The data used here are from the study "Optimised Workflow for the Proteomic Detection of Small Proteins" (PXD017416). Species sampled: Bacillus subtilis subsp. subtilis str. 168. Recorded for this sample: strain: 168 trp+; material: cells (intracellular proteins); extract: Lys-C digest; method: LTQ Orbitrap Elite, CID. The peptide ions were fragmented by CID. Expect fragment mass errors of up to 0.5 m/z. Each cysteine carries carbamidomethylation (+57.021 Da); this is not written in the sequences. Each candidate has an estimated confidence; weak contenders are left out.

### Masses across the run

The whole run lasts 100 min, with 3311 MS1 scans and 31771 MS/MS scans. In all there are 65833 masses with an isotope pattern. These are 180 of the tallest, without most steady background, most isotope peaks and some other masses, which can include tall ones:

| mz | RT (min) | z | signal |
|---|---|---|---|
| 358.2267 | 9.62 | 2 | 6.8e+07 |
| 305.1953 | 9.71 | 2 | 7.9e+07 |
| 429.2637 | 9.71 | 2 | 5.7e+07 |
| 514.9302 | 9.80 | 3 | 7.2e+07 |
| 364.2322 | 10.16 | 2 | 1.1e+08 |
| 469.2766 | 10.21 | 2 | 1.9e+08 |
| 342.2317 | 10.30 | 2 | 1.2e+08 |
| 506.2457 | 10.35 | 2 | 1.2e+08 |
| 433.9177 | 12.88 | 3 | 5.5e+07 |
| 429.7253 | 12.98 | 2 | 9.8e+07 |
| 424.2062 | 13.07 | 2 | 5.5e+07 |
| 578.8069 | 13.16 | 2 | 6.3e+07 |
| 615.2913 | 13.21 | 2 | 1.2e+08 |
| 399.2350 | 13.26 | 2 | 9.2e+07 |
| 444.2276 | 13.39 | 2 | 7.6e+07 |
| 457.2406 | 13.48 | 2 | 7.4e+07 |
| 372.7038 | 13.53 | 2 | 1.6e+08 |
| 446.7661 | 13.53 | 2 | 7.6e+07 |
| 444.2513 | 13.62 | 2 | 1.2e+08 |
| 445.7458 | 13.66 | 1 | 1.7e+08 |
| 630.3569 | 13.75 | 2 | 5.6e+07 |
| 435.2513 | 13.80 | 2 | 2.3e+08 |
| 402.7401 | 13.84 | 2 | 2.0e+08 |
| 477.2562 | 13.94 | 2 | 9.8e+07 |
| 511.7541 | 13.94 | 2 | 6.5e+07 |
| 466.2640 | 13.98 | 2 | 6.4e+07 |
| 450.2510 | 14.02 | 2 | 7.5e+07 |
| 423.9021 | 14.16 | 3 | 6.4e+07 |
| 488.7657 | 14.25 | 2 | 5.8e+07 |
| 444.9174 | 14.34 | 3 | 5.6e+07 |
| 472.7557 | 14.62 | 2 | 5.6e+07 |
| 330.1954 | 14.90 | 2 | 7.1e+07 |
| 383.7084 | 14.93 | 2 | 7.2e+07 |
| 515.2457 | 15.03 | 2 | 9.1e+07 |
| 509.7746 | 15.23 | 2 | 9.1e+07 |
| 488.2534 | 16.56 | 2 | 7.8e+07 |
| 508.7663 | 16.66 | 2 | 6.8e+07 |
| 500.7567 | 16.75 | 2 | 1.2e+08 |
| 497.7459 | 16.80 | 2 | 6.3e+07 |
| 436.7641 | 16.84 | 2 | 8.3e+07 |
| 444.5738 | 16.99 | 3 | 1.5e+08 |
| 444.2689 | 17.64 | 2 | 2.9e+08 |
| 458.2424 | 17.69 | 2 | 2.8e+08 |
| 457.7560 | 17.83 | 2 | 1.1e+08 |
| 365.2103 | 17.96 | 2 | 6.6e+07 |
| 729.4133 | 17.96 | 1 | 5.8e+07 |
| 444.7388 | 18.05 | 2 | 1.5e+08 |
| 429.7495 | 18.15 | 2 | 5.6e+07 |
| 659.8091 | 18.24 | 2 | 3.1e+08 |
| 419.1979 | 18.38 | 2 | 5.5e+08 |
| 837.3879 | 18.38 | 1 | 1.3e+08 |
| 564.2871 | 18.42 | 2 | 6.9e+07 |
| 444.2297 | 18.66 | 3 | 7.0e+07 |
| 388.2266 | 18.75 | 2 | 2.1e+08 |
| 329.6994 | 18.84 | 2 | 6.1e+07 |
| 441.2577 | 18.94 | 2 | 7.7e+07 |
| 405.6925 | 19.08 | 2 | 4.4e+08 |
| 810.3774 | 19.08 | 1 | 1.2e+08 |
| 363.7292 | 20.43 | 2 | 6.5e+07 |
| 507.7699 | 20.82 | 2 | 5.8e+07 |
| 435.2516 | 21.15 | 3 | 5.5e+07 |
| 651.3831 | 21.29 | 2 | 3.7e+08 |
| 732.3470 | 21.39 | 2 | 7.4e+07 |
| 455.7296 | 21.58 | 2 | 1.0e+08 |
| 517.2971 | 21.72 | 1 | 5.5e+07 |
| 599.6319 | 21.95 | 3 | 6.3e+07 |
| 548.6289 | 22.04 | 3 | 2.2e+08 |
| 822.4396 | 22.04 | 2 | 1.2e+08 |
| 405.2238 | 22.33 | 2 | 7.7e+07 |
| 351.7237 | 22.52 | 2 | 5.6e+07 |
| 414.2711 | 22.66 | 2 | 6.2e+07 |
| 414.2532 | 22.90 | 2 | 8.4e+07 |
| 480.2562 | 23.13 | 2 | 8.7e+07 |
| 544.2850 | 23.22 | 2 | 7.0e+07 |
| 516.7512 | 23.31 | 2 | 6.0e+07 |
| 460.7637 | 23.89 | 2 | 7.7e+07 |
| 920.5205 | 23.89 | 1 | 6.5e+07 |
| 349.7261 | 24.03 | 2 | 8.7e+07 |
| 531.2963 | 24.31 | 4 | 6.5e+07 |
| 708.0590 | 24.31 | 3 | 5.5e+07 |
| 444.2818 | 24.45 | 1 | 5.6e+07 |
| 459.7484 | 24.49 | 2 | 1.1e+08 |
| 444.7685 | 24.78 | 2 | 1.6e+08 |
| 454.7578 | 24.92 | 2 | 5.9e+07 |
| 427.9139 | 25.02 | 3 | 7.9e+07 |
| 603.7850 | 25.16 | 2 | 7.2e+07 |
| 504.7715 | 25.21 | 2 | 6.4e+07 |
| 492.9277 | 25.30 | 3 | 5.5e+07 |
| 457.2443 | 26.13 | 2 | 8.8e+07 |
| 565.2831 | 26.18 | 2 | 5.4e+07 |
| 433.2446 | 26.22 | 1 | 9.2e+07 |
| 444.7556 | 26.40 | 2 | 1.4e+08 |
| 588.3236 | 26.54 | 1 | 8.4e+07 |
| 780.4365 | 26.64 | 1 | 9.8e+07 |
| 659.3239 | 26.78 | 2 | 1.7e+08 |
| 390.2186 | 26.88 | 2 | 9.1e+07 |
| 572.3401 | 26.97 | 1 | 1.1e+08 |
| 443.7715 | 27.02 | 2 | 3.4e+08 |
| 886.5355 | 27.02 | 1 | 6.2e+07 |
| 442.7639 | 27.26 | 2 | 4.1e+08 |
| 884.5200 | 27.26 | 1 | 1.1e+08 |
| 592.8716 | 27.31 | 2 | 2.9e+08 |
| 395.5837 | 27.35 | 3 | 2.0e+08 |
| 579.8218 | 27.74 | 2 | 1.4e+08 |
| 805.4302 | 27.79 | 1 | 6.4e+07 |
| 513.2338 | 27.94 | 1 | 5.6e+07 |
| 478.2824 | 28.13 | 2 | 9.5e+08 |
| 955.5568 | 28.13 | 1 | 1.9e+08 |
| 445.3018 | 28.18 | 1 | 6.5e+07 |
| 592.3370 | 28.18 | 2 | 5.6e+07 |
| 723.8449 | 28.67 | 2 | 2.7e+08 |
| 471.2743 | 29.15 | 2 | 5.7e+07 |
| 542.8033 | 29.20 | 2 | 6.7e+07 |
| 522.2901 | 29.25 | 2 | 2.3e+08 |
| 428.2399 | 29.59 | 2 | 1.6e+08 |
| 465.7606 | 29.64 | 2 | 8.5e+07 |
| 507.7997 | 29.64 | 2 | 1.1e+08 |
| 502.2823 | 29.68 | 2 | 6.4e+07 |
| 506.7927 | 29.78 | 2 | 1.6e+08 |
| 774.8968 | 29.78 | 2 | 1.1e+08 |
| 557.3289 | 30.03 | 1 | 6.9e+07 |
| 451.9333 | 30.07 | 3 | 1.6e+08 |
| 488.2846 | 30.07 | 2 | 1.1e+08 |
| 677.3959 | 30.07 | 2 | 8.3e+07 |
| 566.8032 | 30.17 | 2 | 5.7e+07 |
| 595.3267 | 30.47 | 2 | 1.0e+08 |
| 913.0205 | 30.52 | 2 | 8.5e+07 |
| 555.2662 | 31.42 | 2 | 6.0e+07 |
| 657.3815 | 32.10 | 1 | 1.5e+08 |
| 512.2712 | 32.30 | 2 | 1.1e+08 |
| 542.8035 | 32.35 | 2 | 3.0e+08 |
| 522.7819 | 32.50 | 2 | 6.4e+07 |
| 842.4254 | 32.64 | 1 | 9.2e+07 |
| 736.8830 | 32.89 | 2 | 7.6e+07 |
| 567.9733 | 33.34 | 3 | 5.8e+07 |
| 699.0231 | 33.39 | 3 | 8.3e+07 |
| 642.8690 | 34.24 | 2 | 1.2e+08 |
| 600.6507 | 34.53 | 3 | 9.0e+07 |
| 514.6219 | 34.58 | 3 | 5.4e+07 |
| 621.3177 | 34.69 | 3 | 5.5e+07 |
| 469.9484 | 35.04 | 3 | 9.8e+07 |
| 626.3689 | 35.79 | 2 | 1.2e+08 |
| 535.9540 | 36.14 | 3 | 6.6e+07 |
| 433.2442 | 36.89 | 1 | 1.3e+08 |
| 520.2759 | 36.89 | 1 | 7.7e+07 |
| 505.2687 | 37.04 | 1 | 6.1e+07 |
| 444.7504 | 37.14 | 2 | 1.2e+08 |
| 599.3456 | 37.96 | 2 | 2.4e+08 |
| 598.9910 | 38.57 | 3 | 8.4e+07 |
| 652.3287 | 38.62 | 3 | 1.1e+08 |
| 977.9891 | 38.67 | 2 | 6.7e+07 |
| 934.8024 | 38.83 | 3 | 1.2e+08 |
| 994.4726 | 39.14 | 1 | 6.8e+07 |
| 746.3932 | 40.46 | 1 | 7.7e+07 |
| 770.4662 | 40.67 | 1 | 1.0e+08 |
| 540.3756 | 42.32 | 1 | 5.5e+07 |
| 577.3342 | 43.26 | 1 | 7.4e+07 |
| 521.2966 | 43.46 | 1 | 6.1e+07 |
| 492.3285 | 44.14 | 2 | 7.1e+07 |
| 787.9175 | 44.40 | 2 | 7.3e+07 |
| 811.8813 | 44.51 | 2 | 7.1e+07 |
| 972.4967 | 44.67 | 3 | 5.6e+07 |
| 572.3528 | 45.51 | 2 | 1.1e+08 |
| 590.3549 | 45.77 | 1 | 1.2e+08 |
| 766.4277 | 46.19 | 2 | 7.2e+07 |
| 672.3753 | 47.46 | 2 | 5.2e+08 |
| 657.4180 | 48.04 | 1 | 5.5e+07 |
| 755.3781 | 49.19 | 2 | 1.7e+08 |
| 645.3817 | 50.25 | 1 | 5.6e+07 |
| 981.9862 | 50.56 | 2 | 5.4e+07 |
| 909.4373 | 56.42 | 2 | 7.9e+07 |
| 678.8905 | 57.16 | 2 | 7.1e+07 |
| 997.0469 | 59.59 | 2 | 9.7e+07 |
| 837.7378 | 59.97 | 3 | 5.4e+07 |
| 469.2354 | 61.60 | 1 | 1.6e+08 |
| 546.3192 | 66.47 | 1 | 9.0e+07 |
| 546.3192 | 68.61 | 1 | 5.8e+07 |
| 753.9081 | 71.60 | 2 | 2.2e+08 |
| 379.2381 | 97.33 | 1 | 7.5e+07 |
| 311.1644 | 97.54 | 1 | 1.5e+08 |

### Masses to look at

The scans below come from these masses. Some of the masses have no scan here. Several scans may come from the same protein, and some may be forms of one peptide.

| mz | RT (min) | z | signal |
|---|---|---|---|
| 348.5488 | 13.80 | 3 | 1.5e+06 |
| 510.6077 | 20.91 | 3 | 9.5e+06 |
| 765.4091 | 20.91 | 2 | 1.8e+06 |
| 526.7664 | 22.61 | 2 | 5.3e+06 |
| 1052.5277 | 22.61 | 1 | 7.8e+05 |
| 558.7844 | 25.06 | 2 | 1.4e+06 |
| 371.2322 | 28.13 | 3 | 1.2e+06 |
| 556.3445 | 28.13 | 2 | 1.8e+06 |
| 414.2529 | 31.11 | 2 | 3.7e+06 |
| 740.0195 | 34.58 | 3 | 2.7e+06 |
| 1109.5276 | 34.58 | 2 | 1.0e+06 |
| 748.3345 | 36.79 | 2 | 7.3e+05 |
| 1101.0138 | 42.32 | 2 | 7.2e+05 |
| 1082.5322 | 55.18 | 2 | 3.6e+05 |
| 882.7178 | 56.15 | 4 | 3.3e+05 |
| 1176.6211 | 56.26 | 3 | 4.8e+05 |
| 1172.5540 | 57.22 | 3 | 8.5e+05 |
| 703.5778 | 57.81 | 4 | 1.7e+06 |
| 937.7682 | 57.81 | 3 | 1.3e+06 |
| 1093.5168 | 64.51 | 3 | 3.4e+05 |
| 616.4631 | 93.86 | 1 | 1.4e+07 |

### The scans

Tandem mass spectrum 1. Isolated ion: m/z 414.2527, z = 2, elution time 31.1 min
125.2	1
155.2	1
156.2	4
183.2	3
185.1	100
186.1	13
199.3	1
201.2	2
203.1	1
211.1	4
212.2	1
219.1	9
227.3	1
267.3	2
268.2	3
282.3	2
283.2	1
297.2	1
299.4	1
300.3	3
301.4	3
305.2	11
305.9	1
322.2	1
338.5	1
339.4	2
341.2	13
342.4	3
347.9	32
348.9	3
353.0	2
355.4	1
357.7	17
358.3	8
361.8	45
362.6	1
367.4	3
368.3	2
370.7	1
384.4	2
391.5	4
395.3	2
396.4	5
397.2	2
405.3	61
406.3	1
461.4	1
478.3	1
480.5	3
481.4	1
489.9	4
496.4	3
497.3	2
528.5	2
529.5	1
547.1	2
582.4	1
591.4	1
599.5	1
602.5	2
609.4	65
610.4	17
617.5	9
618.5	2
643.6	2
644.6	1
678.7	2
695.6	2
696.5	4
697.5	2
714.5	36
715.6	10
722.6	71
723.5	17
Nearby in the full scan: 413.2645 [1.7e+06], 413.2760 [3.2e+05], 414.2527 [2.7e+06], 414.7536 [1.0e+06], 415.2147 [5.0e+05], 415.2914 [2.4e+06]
Likeliest peptide: IPRIELS, 99%
Protein: Polyketide biosynthesis acyl-carrier-protein AcpK (acpK, Q7PC63)
Annotation: y2 at 219.1; y5 at 617.5; y6 at 714.5; y6^2 at 357.7; b2 at 211.1; b3 at 367.4; b4 at 480.5; b5 at 609.4; b5^2 at 305.2; b6 at 722.6; b6^2 at 361.8; y6-H2O at 696.5; a2 at 183.2; a3 at 339.4; prec-H2O^2 at 405.3; b4 isotope at 481.4; b5 isotope at 610.4; y5 isotope at 618.5; y6 isotope at 715.6; b6 isotope at 723.5

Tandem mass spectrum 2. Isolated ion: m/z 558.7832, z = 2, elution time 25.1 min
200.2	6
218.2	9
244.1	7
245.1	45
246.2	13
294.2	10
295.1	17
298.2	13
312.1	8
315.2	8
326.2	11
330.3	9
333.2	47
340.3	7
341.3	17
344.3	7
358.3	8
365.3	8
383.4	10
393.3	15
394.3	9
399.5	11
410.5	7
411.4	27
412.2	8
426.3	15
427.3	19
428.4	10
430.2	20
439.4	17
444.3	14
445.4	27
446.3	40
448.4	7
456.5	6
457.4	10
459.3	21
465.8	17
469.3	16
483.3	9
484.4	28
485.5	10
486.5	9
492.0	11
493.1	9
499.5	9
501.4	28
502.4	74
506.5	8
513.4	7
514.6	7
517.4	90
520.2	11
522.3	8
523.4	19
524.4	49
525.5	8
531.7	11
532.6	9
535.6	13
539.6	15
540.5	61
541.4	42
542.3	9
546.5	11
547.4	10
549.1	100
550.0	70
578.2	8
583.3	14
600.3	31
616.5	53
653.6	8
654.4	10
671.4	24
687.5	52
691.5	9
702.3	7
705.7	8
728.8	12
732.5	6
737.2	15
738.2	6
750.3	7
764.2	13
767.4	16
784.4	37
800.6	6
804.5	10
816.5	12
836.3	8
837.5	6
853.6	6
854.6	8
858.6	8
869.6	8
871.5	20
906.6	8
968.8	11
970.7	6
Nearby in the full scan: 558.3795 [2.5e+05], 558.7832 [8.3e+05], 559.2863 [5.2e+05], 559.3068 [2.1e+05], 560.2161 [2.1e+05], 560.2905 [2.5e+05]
Likeliest peptide: DANEAVALSAR, 99%
Protein: Large ribosomal subunit protein uL4 (rplD, P42921)
Annotation: y3 at 333.2; y4 at 446.3; y5 at 517.4; y6 at 616.5; y7 at 687.5; y7^2 at 344.3; y8 at 816.5; b4 at 430.2; b6 at 600.3; b7 at 671.4; b8 at 784.4; b9 at 871.5; y3-H2O at 315.2; b5-H2O at 483.3; b6-NH3 at 583.3; b7-NH3 at 654.4; b8-NH3 at 767.4; b9-H2O at 853.6; b9-NH3 at 854.6; b5 or y10^2 at 501.4

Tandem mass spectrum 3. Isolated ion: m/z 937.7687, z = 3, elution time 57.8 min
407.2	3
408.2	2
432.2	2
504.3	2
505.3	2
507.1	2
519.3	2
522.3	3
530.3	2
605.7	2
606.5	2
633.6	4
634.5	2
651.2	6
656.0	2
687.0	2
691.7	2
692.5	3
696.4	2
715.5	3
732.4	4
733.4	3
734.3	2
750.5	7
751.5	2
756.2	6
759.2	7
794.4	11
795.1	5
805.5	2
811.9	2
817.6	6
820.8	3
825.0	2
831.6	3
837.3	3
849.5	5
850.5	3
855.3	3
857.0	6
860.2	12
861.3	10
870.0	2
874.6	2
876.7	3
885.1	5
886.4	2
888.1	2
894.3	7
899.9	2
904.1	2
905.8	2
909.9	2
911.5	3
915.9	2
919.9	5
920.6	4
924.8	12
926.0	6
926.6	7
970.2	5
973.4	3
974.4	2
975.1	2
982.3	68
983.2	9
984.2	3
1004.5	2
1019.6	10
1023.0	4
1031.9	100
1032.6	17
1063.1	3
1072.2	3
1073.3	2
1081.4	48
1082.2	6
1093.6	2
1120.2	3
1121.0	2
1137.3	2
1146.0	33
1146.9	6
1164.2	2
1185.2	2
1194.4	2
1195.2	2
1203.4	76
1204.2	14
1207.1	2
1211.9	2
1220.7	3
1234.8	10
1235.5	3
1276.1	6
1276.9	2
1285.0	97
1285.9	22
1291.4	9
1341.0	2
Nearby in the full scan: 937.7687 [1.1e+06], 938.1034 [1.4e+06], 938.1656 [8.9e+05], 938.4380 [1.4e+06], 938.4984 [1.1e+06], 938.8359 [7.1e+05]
Likeliest peptide: DQYDEVVDEMASYAESLRQGAGLHK, 99%
Protein: Putative aldehyde dehydrogenase DhaS (dhaS, O34660)
Annotation: y15^2 at 794.4; y16^2 at 860.2; y17^2 at 924.8; y18^2 at 982.3; y19^2 at 1031.9; y20^2 at 1081.4; y21^2 at 1146.0; y22^2 at 1203.4; y23^2 at 1285.0; b3 at 407.2; b4 at 522.3; b5 at 651.2

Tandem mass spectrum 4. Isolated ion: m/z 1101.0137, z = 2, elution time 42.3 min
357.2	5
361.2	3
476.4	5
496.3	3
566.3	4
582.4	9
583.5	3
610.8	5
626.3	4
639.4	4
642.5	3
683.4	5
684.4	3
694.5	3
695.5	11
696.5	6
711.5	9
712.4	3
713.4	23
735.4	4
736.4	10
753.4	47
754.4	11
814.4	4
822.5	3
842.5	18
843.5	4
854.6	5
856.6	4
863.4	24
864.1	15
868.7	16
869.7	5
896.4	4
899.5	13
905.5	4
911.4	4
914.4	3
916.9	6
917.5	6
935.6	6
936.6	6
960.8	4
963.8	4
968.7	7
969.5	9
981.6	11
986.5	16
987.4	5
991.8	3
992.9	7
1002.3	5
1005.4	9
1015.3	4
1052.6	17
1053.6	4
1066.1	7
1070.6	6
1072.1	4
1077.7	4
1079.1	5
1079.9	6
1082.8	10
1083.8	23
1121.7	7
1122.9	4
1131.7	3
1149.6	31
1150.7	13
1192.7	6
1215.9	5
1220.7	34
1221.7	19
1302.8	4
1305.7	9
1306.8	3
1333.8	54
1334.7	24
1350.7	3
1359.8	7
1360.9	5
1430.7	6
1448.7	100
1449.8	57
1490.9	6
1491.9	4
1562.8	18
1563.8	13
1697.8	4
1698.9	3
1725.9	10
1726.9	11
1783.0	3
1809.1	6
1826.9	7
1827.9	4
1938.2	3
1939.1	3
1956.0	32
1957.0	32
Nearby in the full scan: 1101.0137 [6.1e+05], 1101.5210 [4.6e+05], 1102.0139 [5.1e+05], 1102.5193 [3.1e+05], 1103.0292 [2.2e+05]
Likeliest peptide: (-17.03)-QSGLGREMGSYALDNYTEVK, 99%
Protein: Putative aldehyde dehydrogenase DhaS (dhaS, O34660)
Annotation: y4 at 476.4; y5 at 639.4; y6 at 753.4; y7 at 868.7; y8 at 981.6; y9 at 1052.6; y11 at 1302.8; y12 at 1359.8; y13 at 1490.9; b6 at 582.4; b7 at 711.5; b8 at 842.5; b9 at 899.5; b10 at 986.5; b11 at 1149.6; b12 at 1220.7; b13 at 1333.8; b14 at 1448.7; b15 at 1562.8; b16 at 1725.9; b16^2 at 863.4; b17 at 1826.9; b18 at 1956.0; y6-H2O at 735.4; y6-NH3 at 736.4; b7-NH3 at 694.5; b10-H2O at 968.7; b10-NH3 at 969.5; b11-H2O at 1131.7; b14-H2O at 1430.7; a7 at 683.4; a8 at 814.4; a12 at 1192.7; a13 at 1305.7; a16 at 1697.8; b6 isotope at 583.5; b7 isotope at 712.4; y6 isotope at 754.4; b8 isotope at 843.5; y7 isotope at 869.7; b10 isotope at 987.4; y9 isotope at 1053.6; b11 isotope at 1150.7; b12 isotope at 1221.7; b13 isotope at 1334.7; y12 isotope at 1360.9; b14 isotope at 1449.8; y13 isotope at 1491.9; b15 isotope at 1563.8; b16 isotope at 1726.9; b17 isotope at 1827.9; b18 isotope at 1957.0

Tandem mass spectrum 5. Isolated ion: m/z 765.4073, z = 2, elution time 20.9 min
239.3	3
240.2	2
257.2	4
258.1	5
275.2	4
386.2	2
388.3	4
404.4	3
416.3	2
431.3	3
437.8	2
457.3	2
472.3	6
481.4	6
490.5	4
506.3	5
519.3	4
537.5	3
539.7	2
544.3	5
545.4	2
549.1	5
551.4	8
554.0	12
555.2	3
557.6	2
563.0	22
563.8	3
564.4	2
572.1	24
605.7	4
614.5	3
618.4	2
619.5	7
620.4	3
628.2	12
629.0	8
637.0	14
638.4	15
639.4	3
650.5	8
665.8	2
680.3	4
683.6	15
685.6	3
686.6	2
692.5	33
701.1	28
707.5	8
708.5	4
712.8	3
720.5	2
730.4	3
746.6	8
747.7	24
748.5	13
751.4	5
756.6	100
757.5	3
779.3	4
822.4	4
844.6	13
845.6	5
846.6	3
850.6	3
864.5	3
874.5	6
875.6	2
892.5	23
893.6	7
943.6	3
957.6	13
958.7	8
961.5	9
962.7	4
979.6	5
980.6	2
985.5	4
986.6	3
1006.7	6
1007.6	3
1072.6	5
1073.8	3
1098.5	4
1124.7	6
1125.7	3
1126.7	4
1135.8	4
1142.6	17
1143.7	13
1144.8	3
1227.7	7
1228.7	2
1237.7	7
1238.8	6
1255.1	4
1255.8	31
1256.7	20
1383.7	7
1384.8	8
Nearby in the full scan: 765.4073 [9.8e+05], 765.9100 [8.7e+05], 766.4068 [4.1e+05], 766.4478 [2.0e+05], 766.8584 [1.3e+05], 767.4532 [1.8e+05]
Likeliest peptide: EQHERVLSYIQK, 99%
Protein: Putative aldehyde dehydrogenase DhaS (dhaS, O34660)
Annotation: y2 at 275.2; y3 at 388.3; y4 at 551.4; y5 at 638.4; y7 at 850.6; y8 at 1006.7; y9 at 1135.8; y10^2 at 637.0; y11^2 at 701.1; b5 at 680.3; b6 at 779.3; b7 at 892.5; b8 at 979.6; b9 at 1142.6; b9^2 at 572.1; b10 at 1255.8; b11^2 at 692.5; y2-H2O at 257.2; b4-H2O at 506.3; b7-H2O at 874.5; b8-H2O at 961.5; b9-H2O at 1124.7; b10-H2O at 1237.7; b11-H2O^2 at 683.6; y10-H2O^2 or b10^2 at 628.2; prec-H2O^2 at 756.6; y5 isotope at 639.4; b7 isotope at 893.6; b8 isotope at 980.6; y8 isotope at 1007.6; b9 isotope at 1143.7; b10 isotope at 1256.7

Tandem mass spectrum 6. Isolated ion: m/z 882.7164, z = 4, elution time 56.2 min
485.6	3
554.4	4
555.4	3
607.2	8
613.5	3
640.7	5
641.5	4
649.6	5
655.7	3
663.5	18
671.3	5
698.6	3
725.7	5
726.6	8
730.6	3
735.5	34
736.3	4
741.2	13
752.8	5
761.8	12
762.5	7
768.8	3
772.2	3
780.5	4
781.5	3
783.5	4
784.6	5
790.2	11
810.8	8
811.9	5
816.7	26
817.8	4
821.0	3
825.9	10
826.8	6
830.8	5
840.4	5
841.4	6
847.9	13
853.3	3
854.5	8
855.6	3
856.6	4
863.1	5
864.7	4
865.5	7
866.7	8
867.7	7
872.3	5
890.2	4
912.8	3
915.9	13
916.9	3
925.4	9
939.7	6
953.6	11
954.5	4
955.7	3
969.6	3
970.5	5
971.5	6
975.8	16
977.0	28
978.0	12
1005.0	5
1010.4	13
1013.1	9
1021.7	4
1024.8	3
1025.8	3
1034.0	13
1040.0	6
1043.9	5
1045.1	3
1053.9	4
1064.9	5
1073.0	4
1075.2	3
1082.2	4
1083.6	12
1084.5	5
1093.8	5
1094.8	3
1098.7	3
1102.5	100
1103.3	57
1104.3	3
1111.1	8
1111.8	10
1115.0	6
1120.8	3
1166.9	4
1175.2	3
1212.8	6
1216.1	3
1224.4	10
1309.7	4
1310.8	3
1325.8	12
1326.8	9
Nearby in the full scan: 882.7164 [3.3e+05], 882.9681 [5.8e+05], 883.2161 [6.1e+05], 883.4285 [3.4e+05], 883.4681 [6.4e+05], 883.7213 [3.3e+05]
Likeliest peptide: DANEAVALSARNIPGVTVVEANGINVLDVVNHEK, 99%
Protein: Large ribosomal subunit protein uL4 (rplD, P42921)
Annotation: y8 at 953.6; y14^2 at 761.8; y15^2 at 825.9; y18^2 at 975.8; y21^2 at 1102.5; y21^3 at 735.5; y23^3 at 810.8; y28^3 at 977.0; b7 at 671.3; b11 at 1098.7; b12^2 at 607.2; b13 at 1325.8; b13^2 at 663.5; b16^2 at 790.2; b9-NH3 at 854.5; y26^3 or y17-H2O^2 at 915.9; y17^2 or b10-NH3 at 925.4; b9-NH3 isotope at 855.6; y8 isotope at 954.5; b13 isotope at 1326.8

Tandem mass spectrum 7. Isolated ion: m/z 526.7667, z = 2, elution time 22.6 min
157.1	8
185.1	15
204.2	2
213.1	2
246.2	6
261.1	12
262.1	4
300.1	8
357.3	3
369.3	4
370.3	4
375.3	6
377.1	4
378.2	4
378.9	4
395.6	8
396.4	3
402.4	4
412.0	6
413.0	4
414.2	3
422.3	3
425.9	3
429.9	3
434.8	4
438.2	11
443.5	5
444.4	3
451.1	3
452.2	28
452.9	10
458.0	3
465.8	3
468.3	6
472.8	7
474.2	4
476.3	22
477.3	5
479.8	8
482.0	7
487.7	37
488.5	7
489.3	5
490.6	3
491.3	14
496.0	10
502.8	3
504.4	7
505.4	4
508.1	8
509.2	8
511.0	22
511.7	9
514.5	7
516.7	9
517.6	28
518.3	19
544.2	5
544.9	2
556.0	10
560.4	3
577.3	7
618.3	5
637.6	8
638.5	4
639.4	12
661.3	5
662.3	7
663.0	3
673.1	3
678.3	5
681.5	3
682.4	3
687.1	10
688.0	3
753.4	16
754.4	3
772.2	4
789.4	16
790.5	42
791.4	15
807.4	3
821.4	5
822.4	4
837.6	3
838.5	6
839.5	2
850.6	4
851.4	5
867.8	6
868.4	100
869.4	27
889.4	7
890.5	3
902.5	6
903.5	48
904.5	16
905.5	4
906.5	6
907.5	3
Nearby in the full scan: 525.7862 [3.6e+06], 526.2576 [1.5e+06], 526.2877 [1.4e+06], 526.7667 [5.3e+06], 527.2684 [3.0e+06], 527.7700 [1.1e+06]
Relative to scan 4, this peptide measures about 1148.49 Da lighter. The peaks in common include scan 4's y4, y5, y6 and y7. Moved by the same mass: that scan's b13 to 185.1 (b2 here), b14 to 300.1 (b3 here), b16 to 577.3 (b5 here), b17 to 678.3 (b6 here), b18 to 807.4 (b7 here).
Likeliest peptide: ALDNYTEVK, 99%
Protein: Putative aldehyde dehydrogenase DhaS (dhaS, O34660)
Annotation: y2 at 246.2; y3 at 375.3; y4 at 476.3; y5 at 639.4; y6 at 753.4; y7 at 868.4; y8^2 at 491.3; b2 at 185.1; b3 at 300.1; b5 at 577.3; b6 at 678.3; b7 at 807.4; b8 at 906.5; y7-NH3 at 851.4; b5-NH3 at 560.4; b6-NH3 at 661.3; b7-H2O at 789.4; b7-NH3 at 790.5; b8-NH3 at 889.4; a2 at 157.1; y4 isotope at 477.3; y6 isotope at 754.4; b7-NH3 isotope at 791.4; y7 isotope at 869.4; b8-NH3 isotope at 890.5; b8 isotope at 907.5

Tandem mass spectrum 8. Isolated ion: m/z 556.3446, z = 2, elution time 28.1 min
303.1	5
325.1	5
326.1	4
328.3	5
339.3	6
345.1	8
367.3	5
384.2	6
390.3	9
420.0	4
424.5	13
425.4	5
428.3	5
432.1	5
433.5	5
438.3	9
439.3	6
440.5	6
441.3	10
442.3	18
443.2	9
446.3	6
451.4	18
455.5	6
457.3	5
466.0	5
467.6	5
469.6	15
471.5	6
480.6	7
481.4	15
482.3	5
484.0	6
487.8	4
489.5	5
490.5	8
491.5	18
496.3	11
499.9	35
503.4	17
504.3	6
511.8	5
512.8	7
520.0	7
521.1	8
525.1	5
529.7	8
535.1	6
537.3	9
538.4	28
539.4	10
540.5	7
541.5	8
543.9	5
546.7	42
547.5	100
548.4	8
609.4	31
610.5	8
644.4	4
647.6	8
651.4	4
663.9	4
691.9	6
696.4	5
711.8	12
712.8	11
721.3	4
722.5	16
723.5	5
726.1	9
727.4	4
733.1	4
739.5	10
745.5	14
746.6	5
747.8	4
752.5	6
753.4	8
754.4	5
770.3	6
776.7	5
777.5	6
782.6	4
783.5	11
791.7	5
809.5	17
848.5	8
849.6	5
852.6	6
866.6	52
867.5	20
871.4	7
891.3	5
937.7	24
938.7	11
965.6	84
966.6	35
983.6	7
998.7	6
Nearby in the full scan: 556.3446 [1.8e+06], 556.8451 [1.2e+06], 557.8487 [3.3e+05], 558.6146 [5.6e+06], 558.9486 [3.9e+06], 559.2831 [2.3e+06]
Against scan 1, the neutral mass is about 284.18 Da heavier. Shared peaks include that scan's b3, b5 and b6. Shifted by that mass, divided by the ion's charge: scan 1's y2 to 503.4 (y5 here), y6 to 998.7 (y9 here), y6^2 to 499.9 (y9^2 here).
Likeliest peptide: IPRIELSGVK, 99%
Protein: Polyketide biosynthesis acyl-carrier-protein AcpK (acpK, Q7PC63)
Annotation: y4 at 390.3; y5 at 503.4; y7 at 745.5; y8^2 at 451.4; y9 at 998.7; y9^2 at 499.9; b3 at 367.3; b5 at 609.4; b6 at 722.5; b7 at 809.5; b8 at 866.6; b9 at 965.6; b8-H2O at 848.5; a3 at 339.3; prec-H2O^2 at 547.5; y5 isotope at 504.3; b5 isotope at 610.5; b6 isotope at 723.5; y7 isotope at 746.6; b8 isotope at 867.5; b9 isotope at 966.6

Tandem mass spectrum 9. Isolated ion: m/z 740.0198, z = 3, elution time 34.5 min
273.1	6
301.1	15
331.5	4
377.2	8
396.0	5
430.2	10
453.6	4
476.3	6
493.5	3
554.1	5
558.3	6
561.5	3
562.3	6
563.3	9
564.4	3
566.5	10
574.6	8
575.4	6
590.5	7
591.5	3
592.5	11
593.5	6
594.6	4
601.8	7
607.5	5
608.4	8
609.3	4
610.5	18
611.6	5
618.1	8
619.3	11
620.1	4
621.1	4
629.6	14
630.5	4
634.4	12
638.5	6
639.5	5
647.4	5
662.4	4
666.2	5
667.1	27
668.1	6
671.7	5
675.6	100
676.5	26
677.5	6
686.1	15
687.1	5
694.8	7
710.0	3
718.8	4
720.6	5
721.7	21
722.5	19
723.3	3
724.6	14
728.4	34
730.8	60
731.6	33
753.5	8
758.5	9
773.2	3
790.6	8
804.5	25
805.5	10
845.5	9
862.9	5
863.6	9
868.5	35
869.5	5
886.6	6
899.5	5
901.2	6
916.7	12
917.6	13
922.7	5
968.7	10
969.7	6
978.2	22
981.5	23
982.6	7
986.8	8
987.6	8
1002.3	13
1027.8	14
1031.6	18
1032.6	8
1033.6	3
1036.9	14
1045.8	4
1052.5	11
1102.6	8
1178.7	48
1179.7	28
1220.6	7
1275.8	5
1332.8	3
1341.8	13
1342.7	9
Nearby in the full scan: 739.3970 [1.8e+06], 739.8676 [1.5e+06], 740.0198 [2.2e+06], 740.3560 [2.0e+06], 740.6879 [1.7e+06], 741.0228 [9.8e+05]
Relative to scan 4, the neutral mass is about 17.02 Da heavier. Shared peaks include scan 4's y4, y6, y7, y8 and y9. Moved by the same mass: scan 4's b7 to 728.4.
Likeliest peptide: QSGLGREMGSYALDNYTEVK, 99%
Protein: Putative aldehyde dehydrogenase DhaS (dhaS, O34660)
Annotation: y4 at 476.3; y6 at 753.5; y7 at 868.5; y8 at 981.5; y9 at 1052.5; y10^2 at 608.4; y18^2 at 1002.3; b3 at 273.1; b7 at 728.4; b8^2 at 430.2; b12^2 at 619.3; b13^2 at 675.6; b15^2 at 790.6; b17^2 at 922.7; b9-NH3 at 899.5; b12-H2O^2 at 610.5; b13-H2O^2 at 667.1; b14-H2O^2 at 724.6; b18-H2O^2 at 978.2; b19-H2O^2 at 1027.8; y7 isotope at 869.5; y8 isotope at 982.6

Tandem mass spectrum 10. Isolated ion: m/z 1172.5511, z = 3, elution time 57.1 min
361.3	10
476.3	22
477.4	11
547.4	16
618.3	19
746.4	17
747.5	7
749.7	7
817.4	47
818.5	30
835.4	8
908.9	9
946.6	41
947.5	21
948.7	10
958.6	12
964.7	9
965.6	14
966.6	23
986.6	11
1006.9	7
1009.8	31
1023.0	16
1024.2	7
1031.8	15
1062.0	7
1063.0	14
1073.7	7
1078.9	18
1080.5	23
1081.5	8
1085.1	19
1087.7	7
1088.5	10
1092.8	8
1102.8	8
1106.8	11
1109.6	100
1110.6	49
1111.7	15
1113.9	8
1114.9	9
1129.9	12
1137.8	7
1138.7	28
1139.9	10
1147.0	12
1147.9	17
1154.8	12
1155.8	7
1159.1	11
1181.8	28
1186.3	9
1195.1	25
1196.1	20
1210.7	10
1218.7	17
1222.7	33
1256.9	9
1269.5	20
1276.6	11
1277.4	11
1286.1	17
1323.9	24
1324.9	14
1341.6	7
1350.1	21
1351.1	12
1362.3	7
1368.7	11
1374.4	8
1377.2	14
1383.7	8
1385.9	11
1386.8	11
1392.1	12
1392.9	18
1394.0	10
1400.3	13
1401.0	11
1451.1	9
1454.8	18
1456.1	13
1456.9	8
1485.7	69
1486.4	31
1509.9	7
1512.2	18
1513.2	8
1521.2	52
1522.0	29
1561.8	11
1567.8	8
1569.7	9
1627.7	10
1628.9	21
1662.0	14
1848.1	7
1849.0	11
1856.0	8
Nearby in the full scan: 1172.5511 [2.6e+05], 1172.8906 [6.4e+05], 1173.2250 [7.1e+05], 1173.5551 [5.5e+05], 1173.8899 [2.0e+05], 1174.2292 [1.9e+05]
Likeliest peptide: FVPSASGATFDTPNPATGETLMTLYEAQAADVDK, 99%
Protein: Putative aldehyde dehydrogenase DhaS (dhaS, O34660)
Annotation: y3 at 361.3; y4 at 476.3; y5 at 547.4; y6 at 618.3; y7 at 746.4; y8 at 817.4; y9 at 946.6; y10 at 1109.6; y11 at 1222.7; y12 at 1323.9; y13 at 1454.8; y14 at 1567.8; y20^2 at 1063.0; y23^2 at 1218.7; y26^2 at 1400.3; b10 at 965.6; b11 at 1080.5; b12 at 1181.8; b14 at 1392.9; b17 at 1662.0; b19 at 1848.1; b21^2 at 1031.8; b23^2 at 1147.9; b25^2 at 1286.1; b27^2 at 1385.9; b29^2 at 1485.7; b30^2 at 1521.2; b32^2 at 1627.7; b23-H2O^2 at 1138.7; y25^2 or b26^2 at 1350.1; y7 isotope at 747.5; b11 isotope at 1081.5; y10 isotope at 1110.6; y12 isotope at 1324.9; b14 isotope at 1394.0

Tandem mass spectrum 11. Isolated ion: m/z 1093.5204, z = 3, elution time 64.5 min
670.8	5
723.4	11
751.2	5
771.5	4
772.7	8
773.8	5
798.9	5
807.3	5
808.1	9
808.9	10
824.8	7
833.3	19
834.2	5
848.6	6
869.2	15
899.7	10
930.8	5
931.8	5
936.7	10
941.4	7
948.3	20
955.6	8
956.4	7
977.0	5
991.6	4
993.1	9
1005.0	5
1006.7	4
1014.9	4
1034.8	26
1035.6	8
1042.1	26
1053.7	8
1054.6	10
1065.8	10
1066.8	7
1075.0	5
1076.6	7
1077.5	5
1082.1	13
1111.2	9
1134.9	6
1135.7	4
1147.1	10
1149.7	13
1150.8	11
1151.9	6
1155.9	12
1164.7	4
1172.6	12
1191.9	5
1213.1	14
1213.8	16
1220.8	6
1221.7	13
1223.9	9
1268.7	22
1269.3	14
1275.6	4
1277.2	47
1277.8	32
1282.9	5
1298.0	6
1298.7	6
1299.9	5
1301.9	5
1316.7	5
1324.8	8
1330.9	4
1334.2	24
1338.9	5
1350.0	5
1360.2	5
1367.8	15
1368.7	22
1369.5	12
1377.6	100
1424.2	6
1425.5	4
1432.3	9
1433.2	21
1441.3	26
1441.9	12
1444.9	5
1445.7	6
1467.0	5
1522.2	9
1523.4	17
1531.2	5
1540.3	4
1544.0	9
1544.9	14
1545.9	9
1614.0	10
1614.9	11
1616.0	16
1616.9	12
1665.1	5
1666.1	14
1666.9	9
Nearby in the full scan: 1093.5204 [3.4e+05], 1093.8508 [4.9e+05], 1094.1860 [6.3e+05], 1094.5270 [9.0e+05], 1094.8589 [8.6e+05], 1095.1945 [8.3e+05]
Likeliest peptide: AVTGGSCPFEAGYFVAPTVFANVEDEMTIAK, 90%
Protein: Putative aldehyde dehydrogenase DhaS (dhaS, O34660)
Annotation: y7 at 807.3; y10 at 1149.7; y12 at 1367.8; y15^2 at 833.3; y18^2 at 991.6; b15^2 at 772.7; b16 at 1614.9; b16^2 at 808.1; b21^2 at 1065.8; b27^2 at 1424.2; b29^2 at 1531.2; b29-H2O^2 at 1522.2; y10 isotope at 1150.8

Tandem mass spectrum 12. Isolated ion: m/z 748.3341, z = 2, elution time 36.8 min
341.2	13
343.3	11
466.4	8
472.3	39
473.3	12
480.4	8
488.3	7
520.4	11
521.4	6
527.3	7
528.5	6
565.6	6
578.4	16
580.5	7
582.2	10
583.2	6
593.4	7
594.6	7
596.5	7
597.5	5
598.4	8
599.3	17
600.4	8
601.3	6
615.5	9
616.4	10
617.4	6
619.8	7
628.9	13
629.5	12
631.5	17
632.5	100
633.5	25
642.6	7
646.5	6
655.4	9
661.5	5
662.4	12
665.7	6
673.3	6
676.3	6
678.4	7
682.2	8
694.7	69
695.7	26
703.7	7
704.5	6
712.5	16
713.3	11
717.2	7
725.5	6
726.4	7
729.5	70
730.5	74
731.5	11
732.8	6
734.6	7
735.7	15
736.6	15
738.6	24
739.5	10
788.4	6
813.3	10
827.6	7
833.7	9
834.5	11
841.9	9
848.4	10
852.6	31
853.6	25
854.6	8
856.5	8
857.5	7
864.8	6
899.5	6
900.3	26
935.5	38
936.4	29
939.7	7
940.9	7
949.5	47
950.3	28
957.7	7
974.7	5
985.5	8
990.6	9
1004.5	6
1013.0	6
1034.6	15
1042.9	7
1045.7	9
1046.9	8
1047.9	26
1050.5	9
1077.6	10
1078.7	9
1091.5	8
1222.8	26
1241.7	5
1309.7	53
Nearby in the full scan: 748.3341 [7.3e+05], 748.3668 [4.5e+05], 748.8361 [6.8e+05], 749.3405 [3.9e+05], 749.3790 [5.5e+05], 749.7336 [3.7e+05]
Likeliest peptide: AFDQGEWRTMSPA, 99%
Protein: Putative aldehyde dehydrogenase DhaS (dhaS, O34660)
Annotation: y6 at 662.4; y7 at 848.4; y9 at 1034.6; b7 at 834.5; b8 at 990.6; b9 at 1091.5; b10 at 1222.8; b11 at 1309.7; y5-H2O at 488.3

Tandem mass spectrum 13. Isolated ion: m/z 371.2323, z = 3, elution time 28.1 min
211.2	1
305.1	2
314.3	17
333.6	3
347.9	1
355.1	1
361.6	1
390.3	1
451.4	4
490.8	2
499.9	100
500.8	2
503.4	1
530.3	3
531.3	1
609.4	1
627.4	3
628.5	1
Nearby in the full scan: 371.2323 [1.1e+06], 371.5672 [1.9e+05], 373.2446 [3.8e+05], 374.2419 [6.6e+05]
Likeliest peptide: IPRIELSGVK, 90%
Protein: Polyketide biosynthesis acyl-carrier-protein AcpK (acpK, Q7PC63)
Annotation: y8^2 at 451.4; y9^2 at 499.9; y9^3 at 333.6; b5^2 at 305.1

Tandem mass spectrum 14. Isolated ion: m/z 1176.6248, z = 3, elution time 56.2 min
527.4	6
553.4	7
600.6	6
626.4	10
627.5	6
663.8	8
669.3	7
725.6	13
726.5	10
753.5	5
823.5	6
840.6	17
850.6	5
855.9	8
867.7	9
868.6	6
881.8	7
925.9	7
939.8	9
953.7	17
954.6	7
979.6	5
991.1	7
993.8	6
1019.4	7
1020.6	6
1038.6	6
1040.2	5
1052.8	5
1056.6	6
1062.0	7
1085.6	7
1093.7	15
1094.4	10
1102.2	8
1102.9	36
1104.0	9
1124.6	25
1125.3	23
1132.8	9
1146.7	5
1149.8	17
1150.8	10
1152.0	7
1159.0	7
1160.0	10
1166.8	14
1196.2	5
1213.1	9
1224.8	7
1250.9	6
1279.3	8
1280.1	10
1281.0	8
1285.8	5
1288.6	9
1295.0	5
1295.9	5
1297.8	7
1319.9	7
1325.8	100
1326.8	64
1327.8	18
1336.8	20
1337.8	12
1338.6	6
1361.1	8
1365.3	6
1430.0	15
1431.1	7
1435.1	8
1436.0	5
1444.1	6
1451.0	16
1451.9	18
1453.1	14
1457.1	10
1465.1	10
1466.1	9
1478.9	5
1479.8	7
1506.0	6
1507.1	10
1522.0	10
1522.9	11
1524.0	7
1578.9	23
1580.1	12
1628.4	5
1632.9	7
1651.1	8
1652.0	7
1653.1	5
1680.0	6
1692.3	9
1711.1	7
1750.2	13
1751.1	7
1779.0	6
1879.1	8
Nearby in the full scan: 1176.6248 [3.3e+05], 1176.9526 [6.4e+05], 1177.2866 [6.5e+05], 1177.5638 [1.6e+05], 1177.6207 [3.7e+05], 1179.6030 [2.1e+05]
The same neutral mass as scan 6, in a different charge state and at about the same time. Recurring here: that scan's b13, b13^2 and y8.
Likeliest peptide: DANEAVALSARNIPGVTVVEANGINVLDVVNHEK, 99%
Protein: Large ribosomal subunit protein uL4 (rplD, P42921)
Annotation: y4 at 527.4; y5 at 626.4; y6 at 725.6; y7 at 840.6; y8 at 953.7; y9 at 1052.8; y10 at 1166.8; y12 at 1336.8; y13 at 1451.0; y14 at 1522.0; y15 at 1651.1; y16 at 1750.2; y22^2 at 1159.0; y28^2 at 1465.1; b6 at 600.6; b13 at 1325.8; b13^2 at 663.8; b15 at 1479.8; b16 at 1578.9; b17 at 1680.0; b18 at 1779.0; b19^2 at 939.8; b23^2 at 1125.3; b26^2 at 1288.6; y12-NH3 at 1319.9; y10-NH3 or y22-H2O^2 at 1149.8; y11 or b26-NH3^2 at 1280.1; b29^2 or a15 at 1451.9; y8 isotope at 954.6; b13 isotope at 1326.8; y12 isotope at 1337.8; y14 isotope at 1522.9; b16 isotope at 1580.1; y15 isotope at 1652.0; y16 isotope at 1751.1

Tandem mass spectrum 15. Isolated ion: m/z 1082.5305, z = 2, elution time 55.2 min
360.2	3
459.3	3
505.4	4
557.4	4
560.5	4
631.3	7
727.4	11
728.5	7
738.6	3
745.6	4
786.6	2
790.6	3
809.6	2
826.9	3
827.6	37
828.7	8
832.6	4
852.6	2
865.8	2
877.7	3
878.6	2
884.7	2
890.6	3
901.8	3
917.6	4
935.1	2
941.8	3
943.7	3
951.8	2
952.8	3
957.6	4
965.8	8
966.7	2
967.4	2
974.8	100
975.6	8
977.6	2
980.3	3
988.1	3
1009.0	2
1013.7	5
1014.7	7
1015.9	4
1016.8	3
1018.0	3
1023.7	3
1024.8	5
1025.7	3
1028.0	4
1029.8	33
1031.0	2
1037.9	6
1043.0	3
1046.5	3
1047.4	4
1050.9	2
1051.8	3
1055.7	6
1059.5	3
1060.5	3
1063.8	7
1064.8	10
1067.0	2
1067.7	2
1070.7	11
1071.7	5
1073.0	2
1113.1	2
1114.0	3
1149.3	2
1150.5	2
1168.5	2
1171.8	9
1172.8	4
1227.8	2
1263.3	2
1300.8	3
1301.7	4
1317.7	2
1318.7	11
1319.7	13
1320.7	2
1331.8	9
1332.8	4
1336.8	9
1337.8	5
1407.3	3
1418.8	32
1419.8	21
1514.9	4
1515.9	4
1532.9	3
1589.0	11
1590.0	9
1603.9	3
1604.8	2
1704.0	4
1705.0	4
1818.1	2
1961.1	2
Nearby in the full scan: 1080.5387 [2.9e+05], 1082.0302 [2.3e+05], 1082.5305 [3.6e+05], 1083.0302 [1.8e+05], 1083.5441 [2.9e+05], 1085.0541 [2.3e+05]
Likeliest peptide: NTPFN(+0.98)GISCTGWPVATIAAGK as its M+1 isotope, 90%
Protein: Dihydroorotase (pyrC, P25995)
Annotation: y5 at 459.3; y6 at 560.5; y9 at 827.6; y10 at 1013.7; y11 at 1070.7; y12 at 1171.8; y13 at 1331.8; y14 at 1418.8; y16 at 1589.0; y17 at 1704.0; y17^2 at 852.6; y19^2 at 974.8; b7 at 745.6; b8 at 832.6; b12 at 1336.8; b14 at 1532.9; b15 at 1603.9; b17 at 1818.1; y9-H2O at 809.6; y19-H2O^2 at 965.8; b5-H2O at 557.4; b7-H2O at 727.4; b12-H2O at 1318.7; b12-NH3 at 1319.7; y9 isotope at 828.7; y11 isotope at 1071.7; y12 isotope at 1172.8; b12-NH3 isotope at 1320.7; y13 isotope at 1332.8; b12 isotope at 1337.8; y14 isotope at 1419.8; y16 isotope at 1590.0; b15 isotope at 1604.8

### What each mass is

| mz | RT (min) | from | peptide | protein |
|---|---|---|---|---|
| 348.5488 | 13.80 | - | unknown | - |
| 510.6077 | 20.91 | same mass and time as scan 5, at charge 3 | EQHERVLSYIQK | dhaS |
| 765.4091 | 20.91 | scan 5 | EQHERVLSYIQK | dhaS |
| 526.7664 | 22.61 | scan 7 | ALDNYTEVK | dhaS |
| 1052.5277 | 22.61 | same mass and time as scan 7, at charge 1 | ALDNYTEVK | dhaS |
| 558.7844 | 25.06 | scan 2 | DANEAVALSAR | rplD |
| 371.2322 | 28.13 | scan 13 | IPRIELSGVK | acpK |
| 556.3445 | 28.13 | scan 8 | IPRIELSGVK | acpK |
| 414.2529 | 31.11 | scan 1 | IPRIELS | acpK |
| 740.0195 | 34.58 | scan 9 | QSGLGREMGSYALDNYTEVK | dhaS |
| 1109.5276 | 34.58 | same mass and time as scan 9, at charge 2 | QSGLGREMGSYALDNYTEVK | dhaS |
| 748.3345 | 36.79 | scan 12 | AFDQGEWRTMSPA | dhaS |
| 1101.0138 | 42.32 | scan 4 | (-17.03)-QSGLGREMGSYALDNYTEVK | dhaS |
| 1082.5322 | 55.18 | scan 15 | NTPFN(+0.98)GISCTGWPVATIAAGK as its M+1 isotope | pyrC |
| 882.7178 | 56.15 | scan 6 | DANEAVALSARNIPGVTVVEANGINVLDVVNHEK | rplD |
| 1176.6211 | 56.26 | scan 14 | DANEAVALSARNIPGVTVVEANGINVLDVVNHEK | rplD |
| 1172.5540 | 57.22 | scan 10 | FVPSASGATFDTPNPATGETLMTLYEAQAADVDK | dhaS |
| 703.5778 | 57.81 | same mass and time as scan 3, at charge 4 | DQYDEVVDEMASYAESLRQGAGLHK | dhaS |
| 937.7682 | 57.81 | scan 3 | DQYDEVVDEMASYAESLRQGAGLHK | dhaS |
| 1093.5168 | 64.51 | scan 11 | AVTGGSCPFEAGYFVAPTVFANVEDEMTIAK | dhaS |
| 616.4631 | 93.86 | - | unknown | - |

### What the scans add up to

- Scans 1, 8 and 13: 2 peptides of Polyketide biosynthesis acyl-carrier-protein AcpK (acpK, Q7PC63). These scans cover residues 57-66 of its 82 residues.
- Scans 2, 6 and 14: 2 peptides of Large ribosomal subunit protein uL4 (rplD, P42921). These scans cover residues 158-191 of its 207 residues.
- Scans 3, 4, 5, 7, 9, 10, 11 and 12: 7 peptides of Putative aldehyde dehydrogenase DhaS (dhaS, O34660). These scans cover residues 28-61, 69-81, 311-335, 346-357, 365-395 and 468-487 of its 495 residues.